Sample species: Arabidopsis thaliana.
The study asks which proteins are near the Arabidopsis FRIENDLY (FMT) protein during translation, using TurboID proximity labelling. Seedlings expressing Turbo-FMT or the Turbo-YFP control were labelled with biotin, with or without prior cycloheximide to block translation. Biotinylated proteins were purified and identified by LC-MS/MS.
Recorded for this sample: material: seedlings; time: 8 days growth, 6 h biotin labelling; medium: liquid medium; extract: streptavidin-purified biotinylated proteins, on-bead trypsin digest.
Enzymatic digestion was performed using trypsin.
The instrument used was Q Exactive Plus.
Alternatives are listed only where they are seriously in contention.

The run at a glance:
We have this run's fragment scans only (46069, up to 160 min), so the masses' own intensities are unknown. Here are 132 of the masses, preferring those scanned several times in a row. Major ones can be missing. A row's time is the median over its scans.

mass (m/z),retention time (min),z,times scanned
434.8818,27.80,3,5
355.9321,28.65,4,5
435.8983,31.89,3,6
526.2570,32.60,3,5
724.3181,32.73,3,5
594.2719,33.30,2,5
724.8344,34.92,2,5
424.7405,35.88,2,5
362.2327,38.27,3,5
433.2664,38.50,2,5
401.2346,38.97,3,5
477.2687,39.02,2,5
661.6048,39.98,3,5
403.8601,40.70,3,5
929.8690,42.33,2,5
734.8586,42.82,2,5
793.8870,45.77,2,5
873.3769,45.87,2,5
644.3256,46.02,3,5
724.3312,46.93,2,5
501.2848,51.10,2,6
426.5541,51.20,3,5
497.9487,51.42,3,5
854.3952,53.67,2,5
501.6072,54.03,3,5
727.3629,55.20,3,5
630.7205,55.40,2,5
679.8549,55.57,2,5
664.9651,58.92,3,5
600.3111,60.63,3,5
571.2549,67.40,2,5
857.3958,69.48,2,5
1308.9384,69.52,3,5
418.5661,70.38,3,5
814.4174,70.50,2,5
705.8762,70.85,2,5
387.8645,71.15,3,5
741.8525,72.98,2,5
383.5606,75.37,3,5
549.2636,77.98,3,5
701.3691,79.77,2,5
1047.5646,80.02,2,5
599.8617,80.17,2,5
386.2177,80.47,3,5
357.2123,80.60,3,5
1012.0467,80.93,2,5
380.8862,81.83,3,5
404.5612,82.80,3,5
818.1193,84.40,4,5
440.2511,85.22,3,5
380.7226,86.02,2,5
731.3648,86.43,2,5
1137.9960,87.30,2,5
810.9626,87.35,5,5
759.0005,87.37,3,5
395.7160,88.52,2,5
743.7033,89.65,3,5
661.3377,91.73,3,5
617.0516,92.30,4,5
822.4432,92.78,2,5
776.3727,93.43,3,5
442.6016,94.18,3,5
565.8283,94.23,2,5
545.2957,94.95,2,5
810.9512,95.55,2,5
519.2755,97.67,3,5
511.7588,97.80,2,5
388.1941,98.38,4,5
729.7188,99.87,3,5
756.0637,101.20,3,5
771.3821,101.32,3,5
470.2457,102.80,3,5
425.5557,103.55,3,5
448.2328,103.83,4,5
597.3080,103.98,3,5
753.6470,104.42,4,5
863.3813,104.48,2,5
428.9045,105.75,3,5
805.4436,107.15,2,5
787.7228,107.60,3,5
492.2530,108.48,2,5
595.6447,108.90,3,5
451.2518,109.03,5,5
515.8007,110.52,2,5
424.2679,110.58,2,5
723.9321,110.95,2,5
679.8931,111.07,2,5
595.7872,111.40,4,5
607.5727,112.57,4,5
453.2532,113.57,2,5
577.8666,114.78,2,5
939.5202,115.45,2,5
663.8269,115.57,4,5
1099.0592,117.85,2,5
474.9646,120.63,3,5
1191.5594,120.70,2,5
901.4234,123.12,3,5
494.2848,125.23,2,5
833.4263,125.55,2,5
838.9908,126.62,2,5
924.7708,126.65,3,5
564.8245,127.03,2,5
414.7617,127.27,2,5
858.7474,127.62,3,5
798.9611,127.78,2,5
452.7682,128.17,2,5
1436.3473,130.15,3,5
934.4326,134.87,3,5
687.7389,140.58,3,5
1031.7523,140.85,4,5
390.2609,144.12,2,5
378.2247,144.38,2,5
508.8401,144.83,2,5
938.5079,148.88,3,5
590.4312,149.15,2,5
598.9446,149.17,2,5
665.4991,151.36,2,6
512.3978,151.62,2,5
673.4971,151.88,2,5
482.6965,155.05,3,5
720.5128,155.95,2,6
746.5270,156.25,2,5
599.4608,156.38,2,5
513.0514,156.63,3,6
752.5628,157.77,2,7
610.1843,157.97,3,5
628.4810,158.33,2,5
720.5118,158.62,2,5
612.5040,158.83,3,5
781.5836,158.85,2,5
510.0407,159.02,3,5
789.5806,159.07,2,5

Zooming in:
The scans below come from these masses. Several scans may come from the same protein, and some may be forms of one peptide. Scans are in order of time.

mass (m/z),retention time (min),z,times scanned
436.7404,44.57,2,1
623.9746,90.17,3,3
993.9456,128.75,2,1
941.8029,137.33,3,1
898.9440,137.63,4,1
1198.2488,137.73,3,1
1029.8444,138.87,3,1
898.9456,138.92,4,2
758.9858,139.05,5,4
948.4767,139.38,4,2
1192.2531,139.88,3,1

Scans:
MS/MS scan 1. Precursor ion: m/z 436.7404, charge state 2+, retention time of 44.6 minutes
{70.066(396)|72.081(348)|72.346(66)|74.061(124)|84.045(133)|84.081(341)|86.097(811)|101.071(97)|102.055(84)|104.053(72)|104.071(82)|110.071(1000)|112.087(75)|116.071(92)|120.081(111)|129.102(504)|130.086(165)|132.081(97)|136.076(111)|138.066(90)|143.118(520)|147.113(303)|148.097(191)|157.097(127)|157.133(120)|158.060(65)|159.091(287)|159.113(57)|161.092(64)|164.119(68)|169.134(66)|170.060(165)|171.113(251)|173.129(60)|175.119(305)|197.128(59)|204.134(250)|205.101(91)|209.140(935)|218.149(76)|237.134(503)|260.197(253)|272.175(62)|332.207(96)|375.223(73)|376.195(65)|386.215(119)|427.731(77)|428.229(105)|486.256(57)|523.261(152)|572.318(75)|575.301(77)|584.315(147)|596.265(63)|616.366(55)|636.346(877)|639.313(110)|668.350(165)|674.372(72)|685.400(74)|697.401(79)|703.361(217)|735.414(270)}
Suggested sequence: HVLFSNR
Estimated probability: 99%
Fragment ions: Imm-V at 72.081, Imm-L/I at 86.097, Imm-H at 110.071, Imm-R-NH3 at 112.087, Imm-F at 120.081, y1 at 175.119, a2 at 209.140, b2 at 237.134, b3-H2O at 332.207, y3 at 376.195, precursor-H2O²⁺ at 427.731, precursor-NH3²⁺ at 428.229, y4 at 523.261, b5 at 584.315, y5 at 636.346, y6 at 735.414

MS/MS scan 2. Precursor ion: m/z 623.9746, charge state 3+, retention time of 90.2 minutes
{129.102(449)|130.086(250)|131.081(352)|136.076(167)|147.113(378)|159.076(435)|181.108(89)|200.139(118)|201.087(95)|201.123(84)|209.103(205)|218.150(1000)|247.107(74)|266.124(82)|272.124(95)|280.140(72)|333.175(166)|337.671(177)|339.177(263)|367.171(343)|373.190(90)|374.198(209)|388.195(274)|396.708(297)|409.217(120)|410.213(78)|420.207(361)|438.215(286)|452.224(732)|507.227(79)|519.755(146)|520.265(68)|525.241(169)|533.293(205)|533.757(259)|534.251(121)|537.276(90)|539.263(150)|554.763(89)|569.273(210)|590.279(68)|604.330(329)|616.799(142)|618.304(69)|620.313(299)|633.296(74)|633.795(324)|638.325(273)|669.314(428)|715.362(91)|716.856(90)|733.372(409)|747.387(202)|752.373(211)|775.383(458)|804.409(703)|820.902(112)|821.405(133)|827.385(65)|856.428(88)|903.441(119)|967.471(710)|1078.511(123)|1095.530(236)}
Suggested sequence: SAAHASLHQYAEALSDAK
Estimated probability: 99%
Fragment ions: y1-H2O at 129.102, y1-NH3 at 130.086, a2 at 131.081, Imm-Y at 136.076, y1 at 147.113, b2 at 159.076, AH-CO internal at 181.108, y2-H2O at 200.139, AE internal at 201.087, y2-NH3 at 201.123, AH internal at 209.103, y2 at 218.150, HQ internal at 266.124, AEA internal at 272.124, AAH internal at 280.140, y3 at 333.175, a4 at 339.177, b4 at 367.171, b8²⁺ at 388.195, HASL internal at 409.217, y4 at 420.207, b9²⁺ at 452.224, b6-H2O at 507.227, b6 at 525.241, y5 at 533.293, b10²⁺ at 533.757, y10-H2O²⁺ at 539.263, b11²⁺ at 569.273, y6 at 604.330, y11²⁺ at 616.799, precursor-NH3³⁺ at 618.304, b7-H2O at 620.313, b12²⁺ at 633.795, b7 at 638.325, b13²⁺ at 669.314, y7-H2O at 715.362, y13²⁺ at 716.856, y7 at 733.372, a8 at 747.387, y14²⁺ at 752.373, b8 at 775.383, y8 at 804.409, y15²⁺ at 820.902, y15²⁺ iso1 at 821.405, y16²⁺ at 856.428, b9 at 903.441, y9 at 967.471, y10-NH3 at 1078.511, y10 at 1095.530

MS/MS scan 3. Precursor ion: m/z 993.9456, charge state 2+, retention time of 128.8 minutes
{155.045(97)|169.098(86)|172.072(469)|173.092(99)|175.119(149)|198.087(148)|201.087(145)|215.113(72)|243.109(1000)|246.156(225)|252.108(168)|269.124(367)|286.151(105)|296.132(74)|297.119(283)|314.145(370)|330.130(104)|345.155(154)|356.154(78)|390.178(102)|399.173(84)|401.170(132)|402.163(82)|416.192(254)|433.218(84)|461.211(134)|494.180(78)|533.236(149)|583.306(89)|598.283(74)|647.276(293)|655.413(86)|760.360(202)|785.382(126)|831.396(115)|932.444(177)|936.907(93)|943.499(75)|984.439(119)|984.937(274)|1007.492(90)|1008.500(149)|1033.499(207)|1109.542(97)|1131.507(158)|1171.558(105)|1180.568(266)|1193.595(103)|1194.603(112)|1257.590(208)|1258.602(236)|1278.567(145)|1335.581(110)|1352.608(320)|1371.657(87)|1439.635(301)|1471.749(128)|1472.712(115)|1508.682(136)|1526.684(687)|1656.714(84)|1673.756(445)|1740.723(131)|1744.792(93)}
Suggested sequence: GNAAFSSGDFTTAINHFTE
Estimated probability: 99%
Fragment ions: b2-NH3 at 155.045, b2 at 172.072, TA internal at 173.092, a3 at 215.113, b3 at 243.109, NH internal at 252.108, a4 at 286.151, b4-H2O at 296.132, b4-NH3 at 297.119, b4 at 314.145, a5 at 433.218, b5 at 461.211, y4 at 533.236, y5 at 647.276, y6 at 760.360, y7 at 831.396, y8 at 932.444, precursor-H2O²⁺ at 984.937, y9 at 1033.499, y10 at 1180.568, y11-NH3 at 1278.567, y12-NH3 at 1335.581, y12 at 1352.608, y13 at 1439.635, y14-H2O at 1508.682, y14 at 1526.684, y15-NH3 at 1656.714, y15 at 1673.756, y16 at 1744.792

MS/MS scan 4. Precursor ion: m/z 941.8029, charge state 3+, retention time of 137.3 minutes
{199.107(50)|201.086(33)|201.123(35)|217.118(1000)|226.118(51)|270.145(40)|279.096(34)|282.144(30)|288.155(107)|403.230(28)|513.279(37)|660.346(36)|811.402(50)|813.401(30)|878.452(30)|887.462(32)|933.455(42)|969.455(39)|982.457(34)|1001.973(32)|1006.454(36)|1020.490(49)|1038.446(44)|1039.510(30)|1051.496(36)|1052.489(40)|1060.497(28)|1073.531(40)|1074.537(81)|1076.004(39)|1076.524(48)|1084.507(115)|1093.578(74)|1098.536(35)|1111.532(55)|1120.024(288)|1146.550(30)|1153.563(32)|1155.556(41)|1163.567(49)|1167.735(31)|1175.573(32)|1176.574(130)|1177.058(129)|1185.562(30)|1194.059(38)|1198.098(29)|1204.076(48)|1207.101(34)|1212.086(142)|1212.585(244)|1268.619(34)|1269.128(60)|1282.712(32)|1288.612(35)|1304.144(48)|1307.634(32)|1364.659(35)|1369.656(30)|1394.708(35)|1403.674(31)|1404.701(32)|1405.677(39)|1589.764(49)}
Suggested sequence: AKGNAAFSSGDFTTAINHFTEAIALAPT
Estimated probability: 90%
Fragment ions: y2-H2O at 199.107, EA internal at 201.086, y2 at 217.118, y3-H2O at 270.145, y3 at 288.155, b6 at 513.279, b7 at 660.346, b19²⁺ at 969.455, b11 at 1006.454, y21-H2O²⁺ at 1073.531, b21²⁺ at 1084.507, b22²⁺ at 1120.024, b23²⁺ at 1176.574, b24²⁺ at 1212.086, b24²⁺ iso1 at 1212.585, b25²⁺ at 1268.619, b25²⁺ iso1 at 1269.128, b26²⁺ at 1304.144

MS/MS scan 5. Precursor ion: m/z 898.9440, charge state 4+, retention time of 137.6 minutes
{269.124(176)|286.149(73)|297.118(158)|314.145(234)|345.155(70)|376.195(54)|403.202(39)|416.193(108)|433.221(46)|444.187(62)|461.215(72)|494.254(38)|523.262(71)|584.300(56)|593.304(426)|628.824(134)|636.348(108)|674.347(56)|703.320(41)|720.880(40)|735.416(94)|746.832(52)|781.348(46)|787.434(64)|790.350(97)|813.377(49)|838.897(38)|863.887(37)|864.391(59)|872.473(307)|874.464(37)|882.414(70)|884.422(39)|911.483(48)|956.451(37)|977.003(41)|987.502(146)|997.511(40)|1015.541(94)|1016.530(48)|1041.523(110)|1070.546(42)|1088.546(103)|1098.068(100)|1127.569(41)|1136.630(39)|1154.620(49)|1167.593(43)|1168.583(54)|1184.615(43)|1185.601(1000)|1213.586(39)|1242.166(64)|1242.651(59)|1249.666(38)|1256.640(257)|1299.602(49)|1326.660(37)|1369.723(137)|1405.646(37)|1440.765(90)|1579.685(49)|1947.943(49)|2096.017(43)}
Against scan 1, the neutral mass is about 2720.28 Da heavier. Shared peaks include scan 1's y3, y4, y5 and y6.
Suggested sequence: GNAAFSSGDFTTAINHFTEAIALAPTN[Deamidated]HVLFSNR
Estimated probability: 90%
Fragment ions: a4 at 286.149, b4-NH3 at 297.118, b4 at 314.145, y3 at 376.195, a5 at 433.221, b5-NH3 at 444.187, b5 at 461.215, y8²⁺ at 494.254, y4 at 523.262, y10-H2O²⁺ at 584.300, y10²⁺ at 593.304, y11²⁺ at 628.824, y5 at 636.348, y13²⁺ at 720.880, y6 at 735.416, y7 at 872.473, y8 at 987.502, y9-H2O at 1070.546, y9 at 1088.546, y10-H2O at 1167.593, y10-NH3 at 1168.583, y10 at 1185.601, y11 at 1256.640, y12 at 1369.723, y13 at 1440.765

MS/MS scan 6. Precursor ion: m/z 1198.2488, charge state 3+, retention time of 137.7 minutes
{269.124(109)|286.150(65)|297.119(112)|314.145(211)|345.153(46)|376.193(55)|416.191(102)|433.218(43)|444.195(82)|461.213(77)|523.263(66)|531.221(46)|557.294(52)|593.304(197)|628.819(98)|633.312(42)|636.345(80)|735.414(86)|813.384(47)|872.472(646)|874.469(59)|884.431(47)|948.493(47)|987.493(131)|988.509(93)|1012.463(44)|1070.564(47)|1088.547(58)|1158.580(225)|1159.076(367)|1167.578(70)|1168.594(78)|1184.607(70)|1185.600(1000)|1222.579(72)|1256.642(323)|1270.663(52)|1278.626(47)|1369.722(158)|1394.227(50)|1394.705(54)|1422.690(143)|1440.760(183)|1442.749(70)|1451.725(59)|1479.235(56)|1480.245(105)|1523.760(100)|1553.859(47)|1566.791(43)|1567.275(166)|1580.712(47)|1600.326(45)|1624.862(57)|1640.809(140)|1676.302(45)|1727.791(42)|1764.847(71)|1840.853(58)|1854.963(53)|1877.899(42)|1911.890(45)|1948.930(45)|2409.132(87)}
The same neutral mass as scan 5, in a different charge state and at about the same time. The peaks in common include that scan's y8, y9, y10, y10²⁺, y11, y11²⁺, y12 and y13.
Suggested sequence: GNAAFSSGDFTTAINHFTEAIALAPTN[Deamidated]HVLFSNR
Estimated probability: 90%
Fragment ions: a4 at 286.150, b4-NH3 at 297.119, b4 at 314.145, y3 at 376.193, a5 at 433.218, b5 at 461.213, y4 at 523.263, b6-NH3 at 531.221, y10²⁺ at 593.304, y11²⁺ at 628.819, y5 at 636.345, y6 at 735.414, y7 at 872.472, y8 at 987.493, y9 at 1088.547, y10-H2O at 1167.578, y10 at 1185.600, y11 at 1256.642, y12 at 1369.722, y13 at 1440.760, y15 at 1624.862, y17 at 1854.963

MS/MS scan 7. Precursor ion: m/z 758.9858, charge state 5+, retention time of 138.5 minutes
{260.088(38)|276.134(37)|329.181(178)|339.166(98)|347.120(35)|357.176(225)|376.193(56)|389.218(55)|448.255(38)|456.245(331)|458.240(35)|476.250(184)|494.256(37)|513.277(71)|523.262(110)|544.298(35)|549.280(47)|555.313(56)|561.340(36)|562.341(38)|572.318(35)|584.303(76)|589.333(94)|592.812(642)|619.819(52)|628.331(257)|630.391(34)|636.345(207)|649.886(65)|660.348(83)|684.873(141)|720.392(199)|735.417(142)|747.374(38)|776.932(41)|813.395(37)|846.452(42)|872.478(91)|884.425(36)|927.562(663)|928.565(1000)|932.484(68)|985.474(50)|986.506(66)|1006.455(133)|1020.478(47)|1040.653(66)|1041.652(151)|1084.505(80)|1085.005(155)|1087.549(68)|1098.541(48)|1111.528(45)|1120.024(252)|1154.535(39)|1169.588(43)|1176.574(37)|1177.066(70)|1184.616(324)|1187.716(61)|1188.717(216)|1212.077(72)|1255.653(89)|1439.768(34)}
Against scan 4, the neutral mass is about 967.51 Da heavier. Shared peaks include that scan's b6, b7, b11, b21²⁺, b22²⁺, b23²⁺ and b24²⁺. Moved by the same mass: scan 4's y2 to 1184.616 (y10 here), y3 to 1255.653 (y11 here).
Suggested sequence: AKGNAAFSSGDFTTAINHFTEAIALAPTNHVLFSNR
Estimated probability: 99%
Fragment ions: SGD internal at 260.088, SSGD internal at 347.120, y3 at 376.193, b6 at 513.277, y4 at 523.262, PTNHV internal at 549.280, y10-NH3²⁺ at 584.303, y10²⁺ at 592.812, y11-NH3²⁺ at 619.819, y11²⁺ at 628.331, y5 at 636.345, b7 at 660.348, y12²⁺ at 684.873, y13²⁺ at 720.392, y6 at 735.417, b8 at 747.374, y14²⁺ at 776.932, y23³⁺ at 846.452, y7 at 872.478, y8 at 986.506, b11 at 1006.455, b21²⁺ at 1084.505, b21²⁺ iso1 at 1085.005, b22²⁺ at 1120.024, b23²⁺ at 1176.574, b23²⁺ iso1 at 1177.066, y10 at 1184.616, b24²⁺ at 1212.077, y11 at 1255.653, y13 at 1439.768
Likely interfering peptide: SLQFLPSIISAALR, charge 2, m/z 758.45; its peaks: b3 at 329.181, b4 at 476.250, b5 at 589.333, y6 at 630.391, y9 at 927.562, y11 at 1187.716

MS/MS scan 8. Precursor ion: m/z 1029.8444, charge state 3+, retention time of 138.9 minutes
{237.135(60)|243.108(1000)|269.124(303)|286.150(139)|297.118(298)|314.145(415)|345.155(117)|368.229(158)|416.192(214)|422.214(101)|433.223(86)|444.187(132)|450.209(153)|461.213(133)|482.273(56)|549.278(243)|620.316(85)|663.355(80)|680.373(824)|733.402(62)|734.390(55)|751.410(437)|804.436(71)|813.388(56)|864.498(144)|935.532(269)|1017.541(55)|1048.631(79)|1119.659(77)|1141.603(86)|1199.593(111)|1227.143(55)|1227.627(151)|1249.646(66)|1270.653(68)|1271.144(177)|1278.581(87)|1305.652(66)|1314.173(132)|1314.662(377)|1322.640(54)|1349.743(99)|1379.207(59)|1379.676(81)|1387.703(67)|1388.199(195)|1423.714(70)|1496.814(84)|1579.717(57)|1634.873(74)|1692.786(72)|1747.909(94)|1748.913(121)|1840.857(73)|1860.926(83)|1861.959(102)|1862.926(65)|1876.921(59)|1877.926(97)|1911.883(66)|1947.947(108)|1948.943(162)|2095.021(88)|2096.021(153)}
Relative to scan 3, this peptide measures about 1100.63 Da heavier. Shared peaks include scan 3's b3, b4 and b5. Moved by the same mass: scan 3's y5 to 1747.909 (y16 here).
Suggested sequence: GNAAFSSGDFTTAINHFTEAIALAPTNHVL
Estimated probability: 98%
Fragment ions: HV internal at 237.135, b3 at 243.108, a4 at 286.150, b4-NH3 at 297.118, b4 at 314.145, y3 at 368.229, a5 at 433.223, b5-NH3 at 444.187, PTNH internal at 450.209, b5 at 461.213, y4 at 482.273, PTNHV internal at 549.278, y6-NH3 at 663.355, y6 at 680.373, y7-H2O at 733.402, y7-NH3 at 734.390, y7 at 751.410, y8 at 864.498, y9 at 935.532, y10 at 1048.631, y11 at 1119.659, y23²⁺ at 1227.143, y24²⁺ at 1270.653, y24²⁺ iso1 at 1271.144, y25-NH3²⁺ at 1305.652, y25²⁺ at 1314.173, y13 at 1349.743, y26-NH3²⁺ at 1379.207, y26²⁺ at 1387.703, y26²⁺ iso1 at 1388.199, y14 at 1496.814, y16 at 1747.909, y16 iso1 at 1748.913

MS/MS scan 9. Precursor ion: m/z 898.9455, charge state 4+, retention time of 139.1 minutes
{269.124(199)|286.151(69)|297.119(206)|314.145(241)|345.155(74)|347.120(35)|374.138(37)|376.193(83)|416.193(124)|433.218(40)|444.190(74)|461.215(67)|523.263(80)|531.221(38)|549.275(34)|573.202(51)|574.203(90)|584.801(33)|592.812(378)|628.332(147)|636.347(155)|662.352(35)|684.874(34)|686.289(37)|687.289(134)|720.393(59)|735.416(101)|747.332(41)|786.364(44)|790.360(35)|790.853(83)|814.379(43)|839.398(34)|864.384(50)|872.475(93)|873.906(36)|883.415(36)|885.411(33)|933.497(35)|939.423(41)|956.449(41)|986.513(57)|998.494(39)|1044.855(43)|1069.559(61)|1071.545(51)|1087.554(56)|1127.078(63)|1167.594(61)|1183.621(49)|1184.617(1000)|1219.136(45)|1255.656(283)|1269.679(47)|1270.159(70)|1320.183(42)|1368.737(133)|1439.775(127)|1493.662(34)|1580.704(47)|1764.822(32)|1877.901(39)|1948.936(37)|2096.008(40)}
Same precursor as scan 5. A modification may sit on another residue here, which would move the fragments between the two sites. Recurring here: scan 5's b4, b5, y3, y4, y5, y6 and y7.
Suggested sequence: GNAAFSSGDFTTAIN[Deamidated]HFTEAIALAPTNHVLFSNR
Estimated probability: 95%
Fragment ions: a4 at 286.151, b4-NH3 at 297.119, b4 at 314.145, SSGD internal at 347.120, y3 at 376.193, a5 at 433.218, b5-NH3 at 444.190, b5 at 461.215, y4 at 523.263, b6-NH3 at 531.221, PTNHV internal at 549.275, y10²⁺ at 592.812, y11²⁺ at 628.332, y5 at 636.347, y12²⁺ at 684.874, y13²⁺ at 720.393, y6 at 735.416, y7 at 872.475, y8 at 986.513, y29³⁺ at 1044.855, y19²⁺ at 1069.559, y20²⁺ at 1127.078, y10-NH3 at 1167.594, y21²⁺ at 1183.621, y10 at 1184.617, y22²⁺ at 1219.136, y11 at 1255.656, y24²⁺ at 1320.183, y12 at 1368.737, y13 at 1439.775

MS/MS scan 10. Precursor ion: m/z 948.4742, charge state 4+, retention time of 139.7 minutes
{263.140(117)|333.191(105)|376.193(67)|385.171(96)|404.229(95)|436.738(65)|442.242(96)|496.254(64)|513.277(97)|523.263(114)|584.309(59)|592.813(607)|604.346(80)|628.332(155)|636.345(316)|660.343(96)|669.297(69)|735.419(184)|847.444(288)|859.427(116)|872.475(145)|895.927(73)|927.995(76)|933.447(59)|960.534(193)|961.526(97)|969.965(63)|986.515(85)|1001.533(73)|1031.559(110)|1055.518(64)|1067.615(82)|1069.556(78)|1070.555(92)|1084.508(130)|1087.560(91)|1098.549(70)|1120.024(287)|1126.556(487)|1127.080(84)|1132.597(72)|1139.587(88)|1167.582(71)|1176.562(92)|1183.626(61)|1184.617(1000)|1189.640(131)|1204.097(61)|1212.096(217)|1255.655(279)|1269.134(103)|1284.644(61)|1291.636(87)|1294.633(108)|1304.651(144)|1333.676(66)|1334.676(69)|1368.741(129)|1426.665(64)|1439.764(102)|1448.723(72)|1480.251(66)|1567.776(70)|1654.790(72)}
The same neutral mass as scan 7, at another charge. The peaks in common include scan 7's y6, y7, y8, y10, y10²⁺, y11, y11²⁺ and y13.
Suggested sequence: AKGNAAFSSGDFTTAINHFTEAIALAPTNHVLFSNR
Estimated probability: 90%
Fragment ions: y3 at 376.193, y7²⁺ at 436.738, b5 at 442.242, b6-NH3 at 496.254, b6 at 513.277, y4 at 523.263, y10²⁺ at 592.813, y11²⁺ at 628.332, y5 at 636.345, b7 at 660.343, y6 at 735.419, y7 at 872.475, b18²⁺ at 895.927, y8 at 986.515, y19²⁺ at 1069.556, b21²⁺ at 1084.508, y9 at 1087.560, b22²⁺ at 1120.024, y10-NH3 at 1167.582, b23²⁺ at 1176.562, y10 at 1184.617, b24²⁺ at 1212.096, y11 at 1255.655, y12 at 1368.741, b15 at 1426.665, y13 at 1439.764

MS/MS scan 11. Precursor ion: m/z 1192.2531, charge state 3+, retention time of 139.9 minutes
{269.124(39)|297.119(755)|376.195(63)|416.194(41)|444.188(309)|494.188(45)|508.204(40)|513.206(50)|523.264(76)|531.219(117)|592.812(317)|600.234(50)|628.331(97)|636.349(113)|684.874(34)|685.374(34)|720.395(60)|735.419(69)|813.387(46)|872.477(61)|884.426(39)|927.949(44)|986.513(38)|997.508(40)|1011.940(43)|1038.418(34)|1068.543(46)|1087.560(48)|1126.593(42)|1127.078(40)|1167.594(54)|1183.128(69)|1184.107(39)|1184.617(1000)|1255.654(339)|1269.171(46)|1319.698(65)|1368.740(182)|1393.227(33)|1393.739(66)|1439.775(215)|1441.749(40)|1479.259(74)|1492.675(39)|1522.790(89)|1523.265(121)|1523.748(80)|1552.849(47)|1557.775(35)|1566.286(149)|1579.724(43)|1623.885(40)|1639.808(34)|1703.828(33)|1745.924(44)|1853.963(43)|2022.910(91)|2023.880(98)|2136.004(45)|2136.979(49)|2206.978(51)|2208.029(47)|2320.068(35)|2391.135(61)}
Against scan 6, this peptide measures about 17.99 Da lighter. Shared peaks include scan 6's y3, y4, y5, y6 and y7.
Suggested sequence: GN[Ammonia-loss]AAFSSGDFTTAINHFTEAIALAPTNHVLFSNR
Estimated probability: 70%
Fragment ions: a4 at 269.124, b4 at 297.119, y3 at 376.195, a5 at 416.194, b5 at 444.188, b6-H2O at 513.206, y4 at 523.264, b6 at 531.219, y10²⁺ at 592.812, b7-H2O at 600.234, y11²⁺ at 628.331, y5 at 636.349, y12²⁺ at 684.874, y12²⁺ iso1 at 685.374, y13²⁺ at 720.395, y6 at 735.419, y7 at 872.477, y8 at 986.513, b20²⁺ at 1011.940, b11 at 1038.418, y9 at 1087.560, y20²⁺ at 1126.593, y10-NH3 at 1167.594, y21²⁺ at 1183.128, y10 at 1184.617, y11 at 1255.654, y23²⁺ at 1269.171, y24²⁺ at 1319.698, y12 at 1368.740, y25²⁺ at 1393.227, y25²⁺ iso1 at 1393.739, y13 at 1439.775, y26-H2O²⁺ at 1441.749, y27²⁺ at 1479.259, y28²⁺ at 1522.790, y14 at 1552.849, y29-NH3²⁺ at 1557.775, y29²⁺ at 1566.286, y15 at 1623.885, y30²⁺ at 1639.808, y17 at 1853.963, b20 at 2022.910, b21 at 2136.004, b22 at 2206.978, b23 at 2320.068, b24 at 2391.135

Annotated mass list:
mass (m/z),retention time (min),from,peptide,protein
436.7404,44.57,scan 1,HVLFSNR,HOP1 (or a close relative)
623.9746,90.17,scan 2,SAAHASLHQYAEALSDAK,HOP1
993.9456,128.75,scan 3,GNAAFSSGDFTTAINHFTE,HOP1
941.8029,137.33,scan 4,AKGNAAFSSGDFTTAINHFTEAIALAPT,HOP1
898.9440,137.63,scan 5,GNAAFSSGDFTTAINHFTEAIALAPTN[Deamidated]HVLFSNR,HOP1
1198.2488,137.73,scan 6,GNAAFSSGDFTTAINHFTEAIALAPTN[Deamidated]HVLFSNR,HOP1
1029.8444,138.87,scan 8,GNAAFSSGDFTTAINHFTEAIALAPTNHVL,HOP1
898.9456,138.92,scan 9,GNAAFSSGDFTTAIN[Deamidated]HFTEAIALAPTNHVLFSNR,HOP1
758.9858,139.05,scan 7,AKGNAAFSSGDFTTAINHFTEAIALAPTNHVLFSNR,HOP1
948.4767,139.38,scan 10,AKGNAAFSSGDFTTAINHFTEAIALAPTNHVLFSNR,HOP1
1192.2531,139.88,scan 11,GN[Ammonia-loss]AAFSSGDFTTAINHFTEAIALAPTNHVLFSNR (uncertain),"HOP1, if the peptide is right"

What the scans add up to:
- Scans 1, 2, 3, 4, 5, 6, 7, 8, 9 and 10: 7 peptides of Hsp70-Hsp90 organizing protein 1 (HOP1, Q9LNB6). These scans cover residues 7-60 of its 572 residues. 1 of the peptides could also come from a close relative. Scan 11 may belong here too.